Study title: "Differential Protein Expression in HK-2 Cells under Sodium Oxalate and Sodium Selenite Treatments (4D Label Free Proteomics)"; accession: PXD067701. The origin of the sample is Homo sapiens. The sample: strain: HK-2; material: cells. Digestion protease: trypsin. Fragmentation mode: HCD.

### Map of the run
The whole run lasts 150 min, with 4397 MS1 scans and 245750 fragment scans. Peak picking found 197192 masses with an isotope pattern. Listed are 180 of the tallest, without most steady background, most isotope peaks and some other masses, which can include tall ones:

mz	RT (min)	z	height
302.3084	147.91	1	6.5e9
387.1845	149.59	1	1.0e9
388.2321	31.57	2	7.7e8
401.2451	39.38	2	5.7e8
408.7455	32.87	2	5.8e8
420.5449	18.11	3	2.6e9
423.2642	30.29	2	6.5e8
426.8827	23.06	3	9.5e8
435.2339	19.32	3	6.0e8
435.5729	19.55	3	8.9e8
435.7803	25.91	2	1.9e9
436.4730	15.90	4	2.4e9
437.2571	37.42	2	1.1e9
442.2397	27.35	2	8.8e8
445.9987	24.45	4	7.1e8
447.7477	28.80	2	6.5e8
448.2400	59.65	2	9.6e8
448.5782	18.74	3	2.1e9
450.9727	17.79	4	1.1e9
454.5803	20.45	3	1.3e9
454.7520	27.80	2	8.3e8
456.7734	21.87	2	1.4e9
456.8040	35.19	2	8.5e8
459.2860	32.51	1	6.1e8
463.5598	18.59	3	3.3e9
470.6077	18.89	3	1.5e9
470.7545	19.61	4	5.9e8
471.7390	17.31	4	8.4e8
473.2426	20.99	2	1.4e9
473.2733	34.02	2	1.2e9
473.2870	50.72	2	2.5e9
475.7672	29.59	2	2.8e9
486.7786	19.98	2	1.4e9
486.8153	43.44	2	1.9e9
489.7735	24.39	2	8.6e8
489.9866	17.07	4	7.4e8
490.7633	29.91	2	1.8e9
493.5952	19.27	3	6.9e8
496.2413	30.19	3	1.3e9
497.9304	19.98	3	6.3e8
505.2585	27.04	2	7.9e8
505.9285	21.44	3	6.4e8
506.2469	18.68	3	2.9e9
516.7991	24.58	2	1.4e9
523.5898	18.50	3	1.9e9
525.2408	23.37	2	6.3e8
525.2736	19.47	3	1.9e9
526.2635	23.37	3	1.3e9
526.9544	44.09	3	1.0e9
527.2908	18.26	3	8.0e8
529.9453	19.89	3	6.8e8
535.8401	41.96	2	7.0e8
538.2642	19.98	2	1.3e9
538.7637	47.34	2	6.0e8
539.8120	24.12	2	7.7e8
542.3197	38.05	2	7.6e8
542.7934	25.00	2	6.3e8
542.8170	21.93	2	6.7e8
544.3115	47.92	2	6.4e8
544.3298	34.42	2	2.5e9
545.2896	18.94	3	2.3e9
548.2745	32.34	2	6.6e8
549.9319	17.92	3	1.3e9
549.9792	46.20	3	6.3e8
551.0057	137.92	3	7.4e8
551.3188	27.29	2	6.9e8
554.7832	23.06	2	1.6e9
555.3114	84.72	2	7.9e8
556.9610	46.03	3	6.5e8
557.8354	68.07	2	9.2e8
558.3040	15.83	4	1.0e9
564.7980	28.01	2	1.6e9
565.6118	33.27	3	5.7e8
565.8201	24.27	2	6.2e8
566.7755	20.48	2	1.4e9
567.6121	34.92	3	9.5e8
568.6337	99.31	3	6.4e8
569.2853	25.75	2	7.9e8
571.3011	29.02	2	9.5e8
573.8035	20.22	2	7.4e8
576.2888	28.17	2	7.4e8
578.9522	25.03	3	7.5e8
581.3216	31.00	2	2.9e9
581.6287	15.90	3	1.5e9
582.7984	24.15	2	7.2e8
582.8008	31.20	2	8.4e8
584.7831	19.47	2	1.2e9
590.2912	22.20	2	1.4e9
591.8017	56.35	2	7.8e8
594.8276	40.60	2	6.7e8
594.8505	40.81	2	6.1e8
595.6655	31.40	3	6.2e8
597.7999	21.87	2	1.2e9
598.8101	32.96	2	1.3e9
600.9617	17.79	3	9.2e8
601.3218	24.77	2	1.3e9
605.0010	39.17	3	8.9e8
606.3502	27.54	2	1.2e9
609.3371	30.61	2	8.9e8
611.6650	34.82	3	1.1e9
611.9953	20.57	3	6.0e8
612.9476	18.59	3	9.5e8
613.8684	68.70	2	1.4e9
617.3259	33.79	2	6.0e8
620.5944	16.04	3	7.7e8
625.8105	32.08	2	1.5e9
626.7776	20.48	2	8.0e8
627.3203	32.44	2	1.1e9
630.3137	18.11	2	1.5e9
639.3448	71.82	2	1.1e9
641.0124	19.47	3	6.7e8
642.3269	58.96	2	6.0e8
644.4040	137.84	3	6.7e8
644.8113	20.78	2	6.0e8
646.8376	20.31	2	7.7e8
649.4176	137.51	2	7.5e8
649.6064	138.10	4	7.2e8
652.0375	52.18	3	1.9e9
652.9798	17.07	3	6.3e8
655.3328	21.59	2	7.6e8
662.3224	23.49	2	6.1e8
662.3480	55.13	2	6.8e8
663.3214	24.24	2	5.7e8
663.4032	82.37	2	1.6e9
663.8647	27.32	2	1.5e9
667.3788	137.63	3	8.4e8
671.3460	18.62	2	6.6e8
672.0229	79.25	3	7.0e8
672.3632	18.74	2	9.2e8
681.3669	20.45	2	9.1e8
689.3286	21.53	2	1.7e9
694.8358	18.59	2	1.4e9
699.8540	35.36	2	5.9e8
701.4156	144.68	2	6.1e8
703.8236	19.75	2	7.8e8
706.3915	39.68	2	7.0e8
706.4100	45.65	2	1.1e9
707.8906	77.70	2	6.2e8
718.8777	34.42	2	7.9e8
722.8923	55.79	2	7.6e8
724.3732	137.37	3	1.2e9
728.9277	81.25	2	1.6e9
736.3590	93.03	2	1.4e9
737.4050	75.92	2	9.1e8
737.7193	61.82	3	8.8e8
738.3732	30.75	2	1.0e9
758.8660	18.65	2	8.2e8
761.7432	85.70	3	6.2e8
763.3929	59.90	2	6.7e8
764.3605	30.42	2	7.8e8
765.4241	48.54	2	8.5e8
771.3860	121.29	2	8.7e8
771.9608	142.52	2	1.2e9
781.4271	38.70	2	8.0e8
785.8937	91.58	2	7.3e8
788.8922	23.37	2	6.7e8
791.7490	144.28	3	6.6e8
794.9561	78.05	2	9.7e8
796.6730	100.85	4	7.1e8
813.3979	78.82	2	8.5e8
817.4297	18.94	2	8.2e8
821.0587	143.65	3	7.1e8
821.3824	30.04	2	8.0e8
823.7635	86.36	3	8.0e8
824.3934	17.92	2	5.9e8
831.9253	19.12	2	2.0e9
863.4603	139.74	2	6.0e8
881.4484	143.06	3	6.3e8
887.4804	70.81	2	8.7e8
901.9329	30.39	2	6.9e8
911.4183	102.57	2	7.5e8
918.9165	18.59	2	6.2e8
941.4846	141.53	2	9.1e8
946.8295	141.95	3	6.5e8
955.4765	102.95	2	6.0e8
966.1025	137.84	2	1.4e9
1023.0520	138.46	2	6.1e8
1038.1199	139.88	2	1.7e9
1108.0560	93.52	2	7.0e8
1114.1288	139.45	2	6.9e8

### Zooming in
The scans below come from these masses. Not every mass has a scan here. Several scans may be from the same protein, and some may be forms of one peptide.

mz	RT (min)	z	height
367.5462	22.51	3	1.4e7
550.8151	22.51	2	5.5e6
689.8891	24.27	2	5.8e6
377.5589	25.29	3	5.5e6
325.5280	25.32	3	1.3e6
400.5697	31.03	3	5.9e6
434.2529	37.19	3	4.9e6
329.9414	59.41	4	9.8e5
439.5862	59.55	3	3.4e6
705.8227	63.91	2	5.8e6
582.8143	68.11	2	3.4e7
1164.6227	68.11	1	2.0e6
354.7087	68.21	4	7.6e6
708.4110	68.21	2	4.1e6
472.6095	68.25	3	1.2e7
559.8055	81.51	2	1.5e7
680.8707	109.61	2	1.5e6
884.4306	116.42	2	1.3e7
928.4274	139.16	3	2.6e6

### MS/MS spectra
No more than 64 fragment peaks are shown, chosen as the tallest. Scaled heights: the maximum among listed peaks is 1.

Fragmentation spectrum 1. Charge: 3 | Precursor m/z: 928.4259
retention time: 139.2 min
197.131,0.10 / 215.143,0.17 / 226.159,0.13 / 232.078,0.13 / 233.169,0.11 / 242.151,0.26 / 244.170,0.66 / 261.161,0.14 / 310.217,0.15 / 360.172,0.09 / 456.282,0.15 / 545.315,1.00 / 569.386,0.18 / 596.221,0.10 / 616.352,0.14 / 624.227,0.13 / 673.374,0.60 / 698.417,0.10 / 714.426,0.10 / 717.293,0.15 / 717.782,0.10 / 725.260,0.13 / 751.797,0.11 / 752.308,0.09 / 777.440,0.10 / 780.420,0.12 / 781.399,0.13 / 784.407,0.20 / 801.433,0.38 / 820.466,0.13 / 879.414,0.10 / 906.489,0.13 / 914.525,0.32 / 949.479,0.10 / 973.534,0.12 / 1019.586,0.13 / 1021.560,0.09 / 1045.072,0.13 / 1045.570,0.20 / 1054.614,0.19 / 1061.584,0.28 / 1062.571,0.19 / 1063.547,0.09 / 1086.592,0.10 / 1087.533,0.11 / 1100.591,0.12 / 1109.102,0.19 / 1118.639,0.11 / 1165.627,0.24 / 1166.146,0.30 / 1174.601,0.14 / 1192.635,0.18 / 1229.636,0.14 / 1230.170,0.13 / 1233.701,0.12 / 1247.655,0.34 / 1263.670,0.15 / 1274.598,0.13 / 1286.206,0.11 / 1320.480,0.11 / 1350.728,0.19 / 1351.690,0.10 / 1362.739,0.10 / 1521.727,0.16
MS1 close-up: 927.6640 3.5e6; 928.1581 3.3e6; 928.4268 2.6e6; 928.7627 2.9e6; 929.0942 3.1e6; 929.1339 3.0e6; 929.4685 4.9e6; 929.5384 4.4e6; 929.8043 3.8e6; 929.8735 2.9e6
Peptide: AC(+57.02)DGGYTSSC(+57.02)FNLSAMFLQGAPGFPK
ID confidence: probable, 90%
From: Cytochrome c oxidase assembly factor 7 (COA7, Q96BR5)
Peak annotations: 244.170 y2, 545.315 y5, 616.352 y6, 673.374 y7, 801.433 y8, 914.525 y9, 1061.584 y10, 1192.635 y11, 1263.670 y12, 232.078 b2, 725.260 b7, 1320.480 b12, 226.159 y2-H2O, 784.407 y8-NH3, 780.420 y15-H2O²⁺

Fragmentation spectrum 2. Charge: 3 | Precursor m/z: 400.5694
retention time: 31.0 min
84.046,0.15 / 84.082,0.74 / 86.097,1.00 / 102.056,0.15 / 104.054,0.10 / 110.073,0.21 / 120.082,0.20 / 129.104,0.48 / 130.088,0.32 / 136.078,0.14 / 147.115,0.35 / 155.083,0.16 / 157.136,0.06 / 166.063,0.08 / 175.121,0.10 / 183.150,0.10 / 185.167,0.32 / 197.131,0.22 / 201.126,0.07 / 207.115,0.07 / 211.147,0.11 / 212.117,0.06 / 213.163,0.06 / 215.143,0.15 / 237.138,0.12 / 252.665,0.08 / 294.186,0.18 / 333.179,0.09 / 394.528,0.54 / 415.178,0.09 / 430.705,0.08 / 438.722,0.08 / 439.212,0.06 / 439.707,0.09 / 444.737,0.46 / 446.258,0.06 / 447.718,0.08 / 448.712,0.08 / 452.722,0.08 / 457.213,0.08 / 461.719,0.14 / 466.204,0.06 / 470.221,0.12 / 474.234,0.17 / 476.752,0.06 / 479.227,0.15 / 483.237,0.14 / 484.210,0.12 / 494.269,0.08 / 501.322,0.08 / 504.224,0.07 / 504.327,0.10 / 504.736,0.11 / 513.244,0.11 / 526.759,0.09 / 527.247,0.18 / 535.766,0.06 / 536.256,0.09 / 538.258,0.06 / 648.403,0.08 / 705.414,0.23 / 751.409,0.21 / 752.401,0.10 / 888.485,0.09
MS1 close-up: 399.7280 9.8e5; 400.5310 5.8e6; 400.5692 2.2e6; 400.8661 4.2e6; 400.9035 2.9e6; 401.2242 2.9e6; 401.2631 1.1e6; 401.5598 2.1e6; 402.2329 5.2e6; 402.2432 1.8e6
Peptide: VIVHGFTLGEK
ID confidence: secure, 99%
From: Isoleucine--tRNA ligase, mitochondrial (IARS2, Q9NSE4)
Peak annotations: 147.115 y1, 333.179 y3, 446.258 y4, 751.409 y7, 444.737 y8²⁺, 494.269 y9²⁺, 213.163 b2, 129.104 y1-H2O, 130.088 y1-NH3, 185.167 a2, 84.046 immonium E-H2O, 84.082 immonium K-NH3, 86.097 immonium L/I, 102.056 immonium E, 110.073 immonium H, 120.082 immonium F

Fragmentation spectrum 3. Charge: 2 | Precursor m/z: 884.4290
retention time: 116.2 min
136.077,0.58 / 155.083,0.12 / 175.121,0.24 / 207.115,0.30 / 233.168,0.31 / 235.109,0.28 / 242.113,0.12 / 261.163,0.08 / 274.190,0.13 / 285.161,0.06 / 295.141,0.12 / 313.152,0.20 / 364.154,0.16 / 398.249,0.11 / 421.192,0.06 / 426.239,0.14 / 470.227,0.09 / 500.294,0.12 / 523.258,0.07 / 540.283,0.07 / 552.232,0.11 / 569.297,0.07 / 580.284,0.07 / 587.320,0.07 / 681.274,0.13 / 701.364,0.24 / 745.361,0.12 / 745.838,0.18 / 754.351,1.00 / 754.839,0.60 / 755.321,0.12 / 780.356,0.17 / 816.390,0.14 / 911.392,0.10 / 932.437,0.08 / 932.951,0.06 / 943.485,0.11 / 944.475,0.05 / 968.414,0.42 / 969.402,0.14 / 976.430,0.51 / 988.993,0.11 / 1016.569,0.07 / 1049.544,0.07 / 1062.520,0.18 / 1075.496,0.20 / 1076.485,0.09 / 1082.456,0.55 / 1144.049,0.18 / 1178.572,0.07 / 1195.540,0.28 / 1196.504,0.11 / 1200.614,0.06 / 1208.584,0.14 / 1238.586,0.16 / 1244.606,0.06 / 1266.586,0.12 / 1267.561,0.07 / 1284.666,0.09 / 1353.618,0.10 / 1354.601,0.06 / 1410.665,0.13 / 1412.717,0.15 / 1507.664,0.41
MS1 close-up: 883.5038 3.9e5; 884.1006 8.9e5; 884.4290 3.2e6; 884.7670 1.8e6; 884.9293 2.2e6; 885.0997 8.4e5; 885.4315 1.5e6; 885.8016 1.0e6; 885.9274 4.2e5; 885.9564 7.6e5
Peptide: FIPGSALNGMVEMMDR
ID confidence: secure, 99%
From: Isoleucine--tRNA ligase, mitochondrial (IARS2, Q9NSE4)
Peak annotations: 175.121 y1, 421.192 y3, 552.232 y4, 681.274 y5, 780.356 y6, 911.392 y7, 968.414 y8, 1082.456 y9, 1195.540 y10, 1266.586 y11, 1353.618 y12, 754.351 y14²⁺, 261.163 b2, 745.838 y14-NH3²⁺, 233.168 a2, 285.161 int LNG, 313.152 int PGSA, 426.239 int PGSAL, 540.283 int PGSALN
Looks chimeric with: YAEYFLRPMLQYVC(+57.02)DNSPEVR (3+), giving 235.109 b2, 274.190 y2, 364.154 b3, 587.320 y5, 701.364 y6, 816.390 y7, 943.485 b7, 976.430 y8, 1075.496 y9, 1284.666 b10, 1412.717 b11

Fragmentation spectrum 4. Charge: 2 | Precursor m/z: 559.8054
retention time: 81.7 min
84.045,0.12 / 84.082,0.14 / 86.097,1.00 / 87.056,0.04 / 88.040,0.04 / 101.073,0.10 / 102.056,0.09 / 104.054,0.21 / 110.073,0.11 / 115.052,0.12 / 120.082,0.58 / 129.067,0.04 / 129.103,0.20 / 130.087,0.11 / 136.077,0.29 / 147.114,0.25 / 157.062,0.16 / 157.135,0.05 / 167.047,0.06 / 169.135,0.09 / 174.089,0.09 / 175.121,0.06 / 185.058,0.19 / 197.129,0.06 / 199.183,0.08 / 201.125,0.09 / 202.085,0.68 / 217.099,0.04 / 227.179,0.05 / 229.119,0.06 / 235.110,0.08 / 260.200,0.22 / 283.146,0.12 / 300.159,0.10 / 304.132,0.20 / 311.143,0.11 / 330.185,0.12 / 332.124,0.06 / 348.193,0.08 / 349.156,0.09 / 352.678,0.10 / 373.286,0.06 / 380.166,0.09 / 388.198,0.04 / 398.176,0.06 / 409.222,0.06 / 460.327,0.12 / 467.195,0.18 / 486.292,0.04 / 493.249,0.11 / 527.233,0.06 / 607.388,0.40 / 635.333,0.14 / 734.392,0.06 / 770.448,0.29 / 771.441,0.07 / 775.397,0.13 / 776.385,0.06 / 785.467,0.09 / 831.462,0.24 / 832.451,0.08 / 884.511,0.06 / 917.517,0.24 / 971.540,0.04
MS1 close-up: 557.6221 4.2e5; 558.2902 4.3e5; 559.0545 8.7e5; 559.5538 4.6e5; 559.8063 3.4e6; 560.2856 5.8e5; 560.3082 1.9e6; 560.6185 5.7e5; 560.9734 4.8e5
Peptide: SNFYFSIIK
ID confidence: secure, 99%
From: Isoleucine--tRNA ligase, mitochondrial (IARS2, Q9NSE4)
Peak annotations: 147.114 y1, 260.200 y2, 373.286 y3, 607.388 y5, 770.448 y6, 917.517 y7, 202.085 b2, 349.156 b3, 129.103 y1-H2O, 130.087 y1-NH3, 185.058 b2-NH3, 332.124 b3-NH3, 174.089 a2, 199.183 int II-CO, 201.125 int SI, 217.099 int FS-H2O, 227.179 int II, 235.110 int FS, 283.146 int FY-CO, 311.143 int FY, 330.185 int FSI-H2O, 348.193 int FSI, 380.166 int YFS-H2O, 398.176 int YFS, 84.082 immonium K-NH3, 86.097 immonium L/I, 87.056 immonium N, 120.082 immonium F, 136.077 immonium Y

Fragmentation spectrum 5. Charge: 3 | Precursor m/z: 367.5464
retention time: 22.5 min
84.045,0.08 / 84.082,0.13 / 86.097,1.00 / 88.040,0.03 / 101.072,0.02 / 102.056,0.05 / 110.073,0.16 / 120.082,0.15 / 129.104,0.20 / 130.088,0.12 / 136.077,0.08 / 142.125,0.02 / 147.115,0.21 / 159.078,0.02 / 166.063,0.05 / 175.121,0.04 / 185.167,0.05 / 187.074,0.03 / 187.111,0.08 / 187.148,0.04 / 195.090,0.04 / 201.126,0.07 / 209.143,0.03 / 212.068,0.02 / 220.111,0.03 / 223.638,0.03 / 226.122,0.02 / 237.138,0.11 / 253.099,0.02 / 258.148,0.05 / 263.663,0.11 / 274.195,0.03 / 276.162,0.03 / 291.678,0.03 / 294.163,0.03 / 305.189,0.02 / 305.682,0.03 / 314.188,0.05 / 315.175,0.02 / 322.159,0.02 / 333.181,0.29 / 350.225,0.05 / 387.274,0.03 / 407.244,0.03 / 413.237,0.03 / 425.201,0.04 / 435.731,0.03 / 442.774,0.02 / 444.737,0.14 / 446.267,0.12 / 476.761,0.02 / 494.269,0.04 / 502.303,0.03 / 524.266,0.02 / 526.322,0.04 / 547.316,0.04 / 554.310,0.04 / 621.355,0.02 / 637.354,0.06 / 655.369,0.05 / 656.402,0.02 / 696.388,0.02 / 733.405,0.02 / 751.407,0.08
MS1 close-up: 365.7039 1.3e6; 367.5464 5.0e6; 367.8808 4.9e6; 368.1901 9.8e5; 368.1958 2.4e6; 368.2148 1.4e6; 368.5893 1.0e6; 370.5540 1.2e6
Compared with scan 2, the neutral mass is about 99.07 Da lighter. Shared peaks include that scan's y1, y3, y4, y7, y8²⁺ and y9²⁺.
Peptide: IVHGFTLGEK
ID confidence: secure, 99%
From: Isoleucine--tRNA ligase, mitochondrial (IARS2, Q9NSE4)
Peak annotations: 147.115 y1, 276.162 y2, 333.181 y3, 446.267 y4, 223.638 y4²⁺, 547.316 y5, 751.407 y7, 444.737 y8²⁺, 494.269 y9²⁺, 350.225 b3, 407.244 b4, 554.310 b5, 655.369 b6, 413.237 b8²⁺, 129.104 y1-H2O, 130.088 y1-NH3, 258.148 y2-H2O, 315.175 y3-H2O, 733.405 y7-H2O, 435.731 y8-H2O²⁺, 637.354 b6-H2O, 185.167 a2, 526.322 a5, 159.078 int GE-CO, 187.074 int GE, 195.090 int HG, 209.143 int VH-CO, 237.138 int VH, 84.045 immonium E-H2O, 84.082 immonium K-NH3, 86.097 immonium L/I, 102.056 immonium E, 110.073 immonium H, 120.082 immonium F

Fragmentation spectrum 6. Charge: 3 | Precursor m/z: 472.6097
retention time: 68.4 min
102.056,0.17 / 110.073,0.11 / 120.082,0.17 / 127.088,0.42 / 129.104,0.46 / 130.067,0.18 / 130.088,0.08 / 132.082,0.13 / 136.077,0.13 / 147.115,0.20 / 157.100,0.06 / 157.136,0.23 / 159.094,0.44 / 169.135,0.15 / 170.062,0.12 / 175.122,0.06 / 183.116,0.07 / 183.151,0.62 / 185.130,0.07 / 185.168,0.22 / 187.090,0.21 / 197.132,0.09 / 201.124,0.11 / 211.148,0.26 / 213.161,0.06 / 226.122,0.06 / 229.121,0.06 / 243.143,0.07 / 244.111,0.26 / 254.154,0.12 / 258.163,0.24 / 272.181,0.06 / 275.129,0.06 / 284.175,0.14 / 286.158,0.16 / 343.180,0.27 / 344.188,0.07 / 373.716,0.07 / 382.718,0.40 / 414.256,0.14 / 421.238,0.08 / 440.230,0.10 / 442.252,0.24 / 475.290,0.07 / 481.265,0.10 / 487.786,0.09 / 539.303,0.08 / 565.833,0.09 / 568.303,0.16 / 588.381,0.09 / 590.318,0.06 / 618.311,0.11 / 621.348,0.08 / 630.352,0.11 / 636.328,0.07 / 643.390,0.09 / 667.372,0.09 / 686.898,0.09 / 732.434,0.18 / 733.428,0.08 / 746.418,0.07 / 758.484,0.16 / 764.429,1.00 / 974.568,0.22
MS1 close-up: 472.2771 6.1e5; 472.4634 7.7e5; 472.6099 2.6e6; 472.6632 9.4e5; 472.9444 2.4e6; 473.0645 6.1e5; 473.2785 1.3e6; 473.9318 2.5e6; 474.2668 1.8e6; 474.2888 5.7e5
Peptide: VWGVPIPVFHHK
ID confidence: secure, 99%
From: Isoleucine--tRNA ligase, mitochondrial (IARS2, Q9NSE4)
Peak annotations: 147.115 y1, 284.175 y2, 421.238 y3, 568.303 y4, 667.372 y5, 764.429 y6, 382.718 y6²⁺, 974.568 y8, 487.786 y8²⁺, 565.833 y10²⁺, 286.158 b2, 343.180 b3, 442.252 b4, 539.303 b5, 129.104 y1-H2O, 130.088 y1-NH3, 258.163 a2, 414.256 a4, 157.100 int GV, 169.135 int VP-CO, 183.151 int PI-CO, 197.132 int VP, 211.148 int PI, 244.111 int WG, 254.154 int GVP, 275.129 int HH, 481.265 int PVFH, 110.073 immonium H, 120.082 immonium F, 159.094 immonium W

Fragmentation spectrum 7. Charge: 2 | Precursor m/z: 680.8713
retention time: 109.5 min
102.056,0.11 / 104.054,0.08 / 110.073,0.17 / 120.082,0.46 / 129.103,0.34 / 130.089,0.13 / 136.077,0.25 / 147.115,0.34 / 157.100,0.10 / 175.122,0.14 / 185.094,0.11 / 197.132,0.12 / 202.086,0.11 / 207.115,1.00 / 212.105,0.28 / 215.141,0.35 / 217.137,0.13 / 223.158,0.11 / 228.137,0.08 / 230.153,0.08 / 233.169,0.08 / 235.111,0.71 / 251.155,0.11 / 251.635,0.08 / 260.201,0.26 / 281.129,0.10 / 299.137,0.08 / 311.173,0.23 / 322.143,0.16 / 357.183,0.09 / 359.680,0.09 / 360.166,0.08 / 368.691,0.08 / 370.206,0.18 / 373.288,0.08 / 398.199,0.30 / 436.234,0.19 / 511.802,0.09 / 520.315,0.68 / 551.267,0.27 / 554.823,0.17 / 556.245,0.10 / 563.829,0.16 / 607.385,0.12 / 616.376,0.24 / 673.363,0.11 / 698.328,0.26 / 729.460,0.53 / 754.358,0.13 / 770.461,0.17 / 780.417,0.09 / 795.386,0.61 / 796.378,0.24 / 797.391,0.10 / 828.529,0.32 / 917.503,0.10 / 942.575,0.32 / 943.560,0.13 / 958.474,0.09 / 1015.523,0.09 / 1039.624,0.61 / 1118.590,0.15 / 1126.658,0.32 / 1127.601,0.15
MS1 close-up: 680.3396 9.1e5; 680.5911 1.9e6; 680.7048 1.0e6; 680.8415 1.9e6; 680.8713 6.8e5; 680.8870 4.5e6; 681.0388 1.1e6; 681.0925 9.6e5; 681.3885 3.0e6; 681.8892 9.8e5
Relative to scan 4, the neutral mass is about 242.13 Da heavier. The peaks in common include that scan's y1, y2, y3, y5, y6 and y7.
Peptide: ELSNFYFSIIK
ID confidence: secure, 99%
From: Isoleucine--tRNA ligase, mitochondrial (IARS2, Q9NSE4)
Peak annotations: 147.115 y1, 260.201 y2, 373.288 y3, 607.385 y5, 770.461 y6, 917.503 y7, 1118.590 y9, 754.358 b6, 129.103 y1-H2O, 130.089 y1-NH3, 102.056 a1, 215.141 a2, 120.082 immonium F, 136.077 immonium Y

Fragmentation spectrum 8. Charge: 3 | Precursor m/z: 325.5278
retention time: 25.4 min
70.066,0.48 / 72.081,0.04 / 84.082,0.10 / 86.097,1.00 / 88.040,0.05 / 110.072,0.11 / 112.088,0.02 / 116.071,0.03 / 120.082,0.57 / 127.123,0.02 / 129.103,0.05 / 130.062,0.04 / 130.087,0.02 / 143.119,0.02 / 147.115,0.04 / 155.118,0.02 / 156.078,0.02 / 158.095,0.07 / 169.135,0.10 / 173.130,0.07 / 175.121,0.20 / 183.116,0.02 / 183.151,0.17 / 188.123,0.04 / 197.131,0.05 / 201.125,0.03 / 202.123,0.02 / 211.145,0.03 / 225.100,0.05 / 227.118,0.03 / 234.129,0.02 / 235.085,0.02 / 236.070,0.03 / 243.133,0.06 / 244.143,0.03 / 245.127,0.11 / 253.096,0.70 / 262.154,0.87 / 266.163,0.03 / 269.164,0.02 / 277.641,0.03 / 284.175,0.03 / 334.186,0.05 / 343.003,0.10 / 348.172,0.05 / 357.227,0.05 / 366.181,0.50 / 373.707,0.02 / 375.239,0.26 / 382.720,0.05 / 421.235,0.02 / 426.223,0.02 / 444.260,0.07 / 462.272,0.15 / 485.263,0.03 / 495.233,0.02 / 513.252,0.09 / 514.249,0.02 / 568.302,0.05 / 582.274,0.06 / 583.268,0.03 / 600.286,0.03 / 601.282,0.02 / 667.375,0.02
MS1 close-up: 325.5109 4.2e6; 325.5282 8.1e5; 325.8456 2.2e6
Against scan 6, the neutral mass is about 441.25 Da lighter. The peaks in common include scan 6's y1, y2, y3, y4, y5 and y6²⁺.
Peptide: PIPVFHHK
ID confidence: favoured, 70%
From: Isoleucine--tRNA ligase, mitochondrial (IARS2, Q9NSE4), if the peptide is right
Peak annotations: 147.115 y1, 284.175 y2, 421.235 y3, 568.302 y4, 667.375 y5, 334.186 y5²⁺, 382.720 y6²⁺, 211.145 b2, 129.103 y1-H2O, 130.087 y1-NH3, 266.163 y2-H2O, 183.151 a2, 70.066 immonium P, 72.081 immonium V, 84.082 immonium K-NH3, 86.097 immonium L/I, 110.072 immonium H, 120.082 immonium F

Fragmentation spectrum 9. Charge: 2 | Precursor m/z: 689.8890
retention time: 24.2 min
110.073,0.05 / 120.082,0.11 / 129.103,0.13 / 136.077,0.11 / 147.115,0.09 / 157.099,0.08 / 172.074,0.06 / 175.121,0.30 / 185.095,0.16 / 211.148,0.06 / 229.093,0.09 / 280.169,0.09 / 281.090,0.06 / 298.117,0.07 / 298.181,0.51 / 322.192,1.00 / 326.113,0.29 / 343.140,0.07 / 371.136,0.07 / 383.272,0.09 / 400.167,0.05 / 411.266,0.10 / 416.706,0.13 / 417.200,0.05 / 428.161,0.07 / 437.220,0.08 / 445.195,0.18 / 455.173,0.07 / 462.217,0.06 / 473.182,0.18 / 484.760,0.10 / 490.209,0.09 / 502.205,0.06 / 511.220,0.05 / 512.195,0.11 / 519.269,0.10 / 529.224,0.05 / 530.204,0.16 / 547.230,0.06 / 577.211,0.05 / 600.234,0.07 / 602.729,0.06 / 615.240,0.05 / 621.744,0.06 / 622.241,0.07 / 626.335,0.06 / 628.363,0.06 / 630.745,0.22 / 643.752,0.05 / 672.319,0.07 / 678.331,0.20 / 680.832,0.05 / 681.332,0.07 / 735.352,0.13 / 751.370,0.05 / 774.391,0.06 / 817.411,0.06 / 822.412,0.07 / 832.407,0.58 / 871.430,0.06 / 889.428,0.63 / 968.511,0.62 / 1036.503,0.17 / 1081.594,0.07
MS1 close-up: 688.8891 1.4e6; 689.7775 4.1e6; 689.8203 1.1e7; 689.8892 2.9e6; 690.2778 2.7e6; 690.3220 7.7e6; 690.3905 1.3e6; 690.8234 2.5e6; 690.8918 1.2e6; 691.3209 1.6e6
Peptide: SPLLPANHVTMAK
ID confidence: favoured, 75%
From: Isoleucine--tRNA ligase, mitochondrial (IARS2, Q9NSE4), if the peptide is right
Peak annotations: 147.115 y1, 968.511 y9, 484.760 y9²⁺, 1081.594 y10, 185.095 b2, 298.181 b3, 411.266 b4, 129.103 y1-H2O, 280.169 b3-H2O, 157.099 a2, 383.272 a4, 110.073 immonium H

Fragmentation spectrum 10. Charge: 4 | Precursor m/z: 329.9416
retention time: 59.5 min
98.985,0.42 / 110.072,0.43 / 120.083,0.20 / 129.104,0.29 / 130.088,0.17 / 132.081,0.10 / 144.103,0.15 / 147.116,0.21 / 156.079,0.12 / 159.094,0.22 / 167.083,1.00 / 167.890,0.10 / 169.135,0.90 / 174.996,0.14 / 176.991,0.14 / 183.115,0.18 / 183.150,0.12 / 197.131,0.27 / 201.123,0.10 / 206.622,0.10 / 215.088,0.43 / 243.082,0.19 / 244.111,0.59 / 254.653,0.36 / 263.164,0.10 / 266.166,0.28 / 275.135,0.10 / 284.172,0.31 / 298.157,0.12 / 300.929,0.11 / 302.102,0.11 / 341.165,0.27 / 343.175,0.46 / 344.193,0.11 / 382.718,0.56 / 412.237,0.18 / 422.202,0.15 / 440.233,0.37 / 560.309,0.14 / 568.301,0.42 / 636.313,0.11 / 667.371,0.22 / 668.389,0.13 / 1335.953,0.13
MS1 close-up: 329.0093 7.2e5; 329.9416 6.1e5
Relative to scan 6, this peptide measures about 99.07 Da lighter. The peaks in common include that scan's y1, y2, y4, y5 and y6²⁺. Shifted by that mass: that scan's b3 to 244.111 (b2 here), b4 to 343.175 (b3 here), b5 to 440.233 (b4 here).
Peptide: WGVPIPVFHHK
ID confidence: secure, 99%
From: Isoleucine--tRNA ligase, mitochondrial (IARS2, Q9NSE4)
Peak annotations: 147.116 y1, 284.172 y2, 568.301 y4, 667.371 y5, 382.718 y6²⁺, 244.111 b2, 343.175 b3, 440.233 b4, 129.104 y1-H2O, 130.088 y1-NH3, 412.237 a4, 110.072 immonium H, 120.083 immonium F, 159.094 immonium W

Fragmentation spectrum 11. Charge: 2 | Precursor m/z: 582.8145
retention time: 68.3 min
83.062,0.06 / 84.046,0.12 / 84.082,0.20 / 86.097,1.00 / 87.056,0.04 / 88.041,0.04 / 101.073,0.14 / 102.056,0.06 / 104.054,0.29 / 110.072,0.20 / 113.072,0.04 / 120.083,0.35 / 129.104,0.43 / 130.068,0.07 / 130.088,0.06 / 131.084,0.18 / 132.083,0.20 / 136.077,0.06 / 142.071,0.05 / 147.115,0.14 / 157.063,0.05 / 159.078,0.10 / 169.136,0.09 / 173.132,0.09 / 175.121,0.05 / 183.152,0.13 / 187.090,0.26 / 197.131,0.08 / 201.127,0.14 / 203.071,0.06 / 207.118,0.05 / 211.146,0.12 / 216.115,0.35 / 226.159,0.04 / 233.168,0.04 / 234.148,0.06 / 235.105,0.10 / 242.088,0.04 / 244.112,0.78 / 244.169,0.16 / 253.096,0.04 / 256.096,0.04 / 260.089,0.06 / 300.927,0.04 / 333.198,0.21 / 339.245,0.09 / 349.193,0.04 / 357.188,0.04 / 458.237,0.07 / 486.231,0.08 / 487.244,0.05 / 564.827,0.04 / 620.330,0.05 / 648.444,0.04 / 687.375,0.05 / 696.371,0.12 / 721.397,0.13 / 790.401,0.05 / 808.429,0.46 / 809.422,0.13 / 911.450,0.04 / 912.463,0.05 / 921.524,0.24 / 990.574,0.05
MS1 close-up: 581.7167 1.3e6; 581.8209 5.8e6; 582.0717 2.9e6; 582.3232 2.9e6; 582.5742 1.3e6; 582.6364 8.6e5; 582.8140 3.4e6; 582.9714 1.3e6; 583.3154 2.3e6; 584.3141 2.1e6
Peptide: GWISTSSIWK
ID confidence: secure, 99%
From: Isoleucine--tRNA ligase, mitochondrial (IARS2, Q9NSE4)
Peak annotations: 147.115 y1, 333.198 y2, 721.397 y6, 808.429 y7, 921.524 y8, 244.112 b2, 357.188 b3, 129.104 y1-H2O, 130.088 y1-NH3, 790.401 y7-H2O, 216.115 a2, 84.082 immonium K-NH3, 86.097 immonium L/I

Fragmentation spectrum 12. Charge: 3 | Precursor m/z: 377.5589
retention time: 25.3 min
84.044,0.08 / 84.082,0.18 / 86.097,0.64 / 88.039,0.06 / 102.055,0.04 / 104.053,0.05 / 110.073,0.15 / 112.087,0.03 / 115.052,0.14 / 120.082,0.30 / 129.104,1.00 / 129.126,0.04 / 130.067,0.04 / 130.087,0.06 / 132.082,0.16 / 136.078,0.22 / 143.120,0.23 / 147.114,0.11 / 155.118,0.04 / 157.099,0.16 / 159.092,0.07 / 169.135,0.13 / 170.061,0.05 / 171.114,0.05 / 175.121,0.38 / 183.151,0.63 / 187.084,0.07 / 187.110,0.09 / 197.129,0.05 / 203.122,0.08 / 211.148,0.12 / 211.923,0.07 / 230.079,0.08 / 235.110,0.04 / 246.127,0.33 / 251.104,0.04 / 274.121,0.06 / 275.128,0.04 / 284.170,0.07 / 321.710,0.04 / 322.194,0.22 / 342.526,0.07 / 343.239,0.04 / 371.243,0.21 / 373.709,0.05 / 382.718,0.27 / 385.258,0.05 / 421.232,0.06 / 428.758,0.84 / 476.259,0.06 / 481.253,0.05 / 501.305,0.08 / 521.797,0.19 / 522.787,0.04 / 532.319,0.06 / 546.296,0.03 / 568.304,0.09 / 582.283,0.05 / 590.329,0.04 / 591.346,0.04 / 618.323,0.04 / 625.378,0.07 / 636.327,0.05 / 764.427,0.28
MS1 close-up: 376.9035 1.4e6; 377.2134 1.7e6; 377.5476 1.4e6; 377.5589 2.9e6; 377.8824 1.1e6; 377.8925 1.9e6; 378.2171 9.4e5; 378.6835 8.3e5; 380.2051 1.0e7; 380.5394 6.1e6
Relative to scan 10, the neutral mass is about 186.08 Da lighter. Shared peaks include scan 10's y1, y4 and y6²⁺. Shifted by that mass: scan 10's b3 to 157.099 (b2 here).
Peptide: GVPIPVFHHK
ID confidence: probable, 85%
From: Isoleucine--tRNA ligase, mitochondrial (IARS2, Q9NSE4)
Peak annotations: 147.114 y1, 421.232 y3, 568.304 y4, 764.427 y6, 382.718 y6²⁺, 157.099 b2, 130.087 y1-NH3, 129.104 a2, 618.323 int PVFHH, 84.082 immonium K-NH3, 86.097 immonium L/I, 110.073 immonium H, 120.082 immonium F

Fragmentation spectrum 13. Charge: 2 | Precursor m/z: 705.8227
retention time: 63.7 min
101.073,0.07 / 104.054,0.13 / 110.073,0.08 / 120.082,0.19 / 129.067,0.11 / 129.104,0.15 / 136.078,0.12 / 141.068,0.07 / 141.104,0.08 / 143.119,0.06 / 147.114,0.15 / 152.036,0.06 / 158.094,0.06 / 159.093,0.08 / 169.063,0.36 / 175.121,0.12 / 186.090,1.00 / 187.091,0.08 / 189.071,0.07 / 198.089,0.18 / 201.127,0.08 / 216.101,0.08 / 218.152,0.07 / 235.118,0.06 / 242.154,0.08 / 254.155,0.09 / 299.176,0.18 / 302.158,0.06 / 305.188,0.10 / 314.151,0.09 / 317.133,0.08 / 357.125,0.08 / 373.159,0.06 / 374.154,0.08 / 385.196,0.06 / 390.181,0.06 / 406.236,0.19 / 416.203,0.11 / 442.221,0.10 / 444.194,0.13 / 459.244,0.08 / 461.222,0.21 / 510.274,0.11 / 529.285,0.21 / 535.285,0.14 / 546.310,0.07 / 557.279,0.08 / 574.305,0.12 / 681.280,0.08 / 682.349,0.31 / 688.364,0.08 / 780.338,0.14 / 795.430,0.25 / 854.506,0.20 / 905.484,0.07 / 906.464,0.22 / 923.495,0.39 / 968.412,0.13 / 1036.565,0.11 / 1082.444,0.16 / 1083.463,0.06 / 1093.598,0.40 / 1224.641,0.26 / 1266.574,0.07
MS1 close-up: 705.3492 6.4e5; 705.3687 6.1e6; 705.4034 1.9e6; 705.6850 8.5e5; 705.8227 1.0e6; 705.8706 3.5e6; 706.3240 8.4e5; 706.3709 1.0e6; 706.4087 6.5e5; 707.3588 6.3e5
Against scan 3, this peptide measures about 357.21 Da lighter. The peaks in common include scan 3's y1, y5, y6, y8, y9 and y11.
Peptide: GSALNGMVEMMDR
ID confidence: probable, 90%
From: Isoleucine--tRNA ligase, mitochondrial (IARS2, Q9NSE4)
Peak annotations: 175.121 y1, 681.280 y5, 780.338 y6, 968.412 y8, 1082.444 y9, 1266.574 y11, 216.101 b3, 158.094 y1-NH3, 198.089 b3-H2O, 104.054 immonium M

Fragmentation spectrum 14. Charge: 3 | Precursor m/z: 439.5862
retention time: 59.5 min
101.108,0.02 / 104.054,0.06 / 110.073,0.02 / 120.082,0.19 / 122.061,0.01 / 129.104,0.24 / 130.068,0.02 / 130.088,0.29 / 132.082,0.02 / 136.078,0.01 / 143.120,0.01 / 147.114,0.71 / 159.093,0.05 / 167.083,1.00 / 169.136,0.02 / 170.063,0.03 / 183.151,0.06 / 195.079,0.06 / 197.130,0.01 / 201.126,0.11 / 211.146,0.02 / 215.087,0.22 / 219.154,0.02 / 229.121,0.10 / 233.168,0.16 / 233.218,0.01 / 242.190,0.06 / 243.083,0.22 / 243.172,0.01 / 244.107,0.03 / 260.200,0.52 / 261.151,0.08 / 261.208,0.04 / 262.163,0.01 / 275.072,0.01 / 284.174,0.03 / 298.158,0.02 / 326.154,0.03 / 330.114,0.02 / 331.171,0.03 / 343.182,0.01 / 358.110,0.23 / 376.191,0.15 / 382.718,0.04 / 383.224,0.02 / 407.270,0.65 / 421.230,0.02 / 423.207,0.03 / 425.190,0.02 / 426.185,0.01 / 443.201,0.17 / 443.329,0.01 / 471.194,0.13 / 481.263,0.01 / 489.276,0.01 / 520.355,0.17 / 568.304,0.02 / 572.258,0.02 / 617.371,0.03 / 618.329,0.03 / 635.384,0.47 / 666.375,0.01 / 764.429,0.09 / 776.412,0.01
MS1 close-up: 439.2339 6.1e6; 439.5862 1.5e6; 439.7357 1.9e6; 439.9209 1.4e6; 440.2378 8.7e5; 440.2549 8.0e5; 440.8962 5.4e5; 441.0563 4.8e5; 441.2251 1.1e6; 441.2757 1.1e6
The same neutral mass as scan 10, in a different charge state and at about the same time. Recurring here: that scan's b2, b3, y1, y2, y4 and y6²⁺.
Peptide: WGVPIPVFHHK
ID confidence: secure, 99%
From: Isoleucine--tRNA ligase, mitochondrial (IARS2, Q9NSE4)
Peak annotations: 147.114 y1, 284.174 y2, 421.230 y3, 568.304 y4, 764.429 y6, 382.718 y6²⁺, 244.107 b2, 343.182 b3, 129.104 y1-H2O, 130.088 y1-NH3, 407.270 int VPIP, 481.263 int PVFH, 101.108 immonium K, 110.073 immonium H, 120.082 immonium F, 159.093 immonium W

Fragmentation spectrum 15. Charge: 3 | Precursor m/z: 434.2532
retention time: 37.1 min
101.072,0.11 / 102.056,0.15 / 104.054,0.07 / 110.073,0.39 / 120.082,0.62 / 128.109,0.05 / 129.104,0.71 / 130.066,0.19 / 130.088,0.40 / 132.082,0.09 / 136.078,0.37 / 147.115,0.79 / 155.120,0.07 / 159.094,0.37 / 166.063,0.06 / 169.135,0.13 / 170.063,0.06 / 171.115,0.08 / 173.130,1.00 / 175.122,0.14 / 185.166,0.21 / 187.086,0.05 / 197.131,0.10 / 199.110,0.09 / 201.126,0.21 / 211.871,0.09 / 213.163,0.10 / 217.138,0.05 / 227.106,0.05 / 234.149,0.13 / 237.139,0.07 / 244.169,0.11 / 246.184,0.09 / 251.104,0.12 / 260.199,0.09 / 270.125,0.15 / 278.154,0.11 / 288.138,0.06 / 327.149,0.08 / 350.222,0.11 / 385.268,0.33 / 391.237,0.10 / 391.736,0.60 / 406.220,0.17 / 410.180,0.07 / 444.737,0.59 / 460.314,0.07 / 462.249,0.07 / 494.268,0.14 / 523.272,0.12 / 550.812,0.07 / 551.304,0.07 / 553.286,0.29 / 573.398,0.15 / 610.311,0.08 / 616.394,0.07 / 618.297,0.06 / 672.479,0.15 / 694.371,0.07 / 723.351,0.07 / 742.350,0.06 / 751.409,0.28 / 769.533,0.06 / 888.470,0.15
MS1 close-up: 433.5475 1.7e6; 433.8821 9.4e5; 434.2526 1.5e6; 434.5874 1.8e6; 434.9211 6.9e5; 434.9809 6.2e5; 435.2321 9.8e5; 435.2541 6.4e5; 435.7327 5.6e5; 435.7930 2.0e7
Compared with scan 2, the neutral mass is about 101.05 Da heavier. Shared peaks include that scan's y1, y7, y8²⁺ and y9²⁺.
Peptide: TVIVHGFTLGEK
ID confidence: secure, 99%
From: Isoleucine--tRNA ligase, mitochondrial (IARS2, Q9NSE4)
Peak annotations: 147.115 y1, 751.409 y7, 888.470 y8, 444.737 y8²⁺, 494.268 y9²⁺, 550.812 y10²⁺, 201.126 b2, 129.104 y1-H2O, 130.088 y1-NH3, 130.066 y2-NH3²⁺, 173.130 a2, 171.115 int LG, 185.166 int VI-CO, 213.163 int VI, 237.139 int VH, 350.222 int IVH, 102.056 immonium E, 110.073 immonium H, 120.082 immonium F

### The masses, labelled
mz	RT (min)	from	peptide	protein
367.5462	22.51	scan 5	IVHGFTLGEK	IARS2
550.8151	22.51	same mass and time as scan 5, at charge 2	IVHGFTLGEK	IARS2
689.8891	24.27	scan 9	SPLLPANHVTMAK (uncertain)	IARS2, if the peptide is right
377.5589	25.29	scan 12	GVPIPVFHHK	IARS2
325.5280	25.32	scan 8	PIPVFHHK (uncertain)	IARS2, if the peptide is right
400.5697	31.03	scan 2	VIVHGFTLGEK	IARS2
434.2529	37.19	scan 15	TVIVHGFTLGEK	IARS2
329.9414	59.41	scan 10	WGVPIPVFHHK	IARS2
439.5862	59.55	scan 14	WGVPIPVFHHK	IARS2
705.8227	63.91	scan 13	GSALNGMVEMMDR	IARS2
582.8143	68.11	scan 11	GWISTSSIWK	IARS2
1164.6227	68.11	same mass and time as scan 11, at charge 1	GWISTSSIWK	IARS2
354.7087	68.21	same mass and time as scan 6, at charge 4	VWGVPIPVFHHK	IARS2
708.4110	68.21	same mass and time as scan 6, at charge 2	VWGVPIPVFHHK	IARS2
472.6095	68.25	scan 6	VWGVPIPVFHHK	IARS2
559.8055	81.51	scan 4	SNFYFSIIK	IARS2
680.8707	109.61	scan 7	ELSNFYFSIIK	IARS2
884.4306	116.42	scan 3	FIPGSALNGMVEMMDR	IARS2
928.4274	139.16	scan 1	AC(+57.02)DGGYTSSC(+57.02)FNLSAMFLQGAPGFPK	COA7

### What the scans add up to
- Scans 2, 3, 4, 5, 6, 7, 10, 11, 12, 13, 14 and 15: 11 peptides of Isoleucine--tRNA ligase, mitochondrial (IARS2, Q9NSE4). These scans cover residues 501-516, 527-538, 650-661, 793-803 and 862-871 of its 1012 residues. Scans 8 and 9 may belong here too.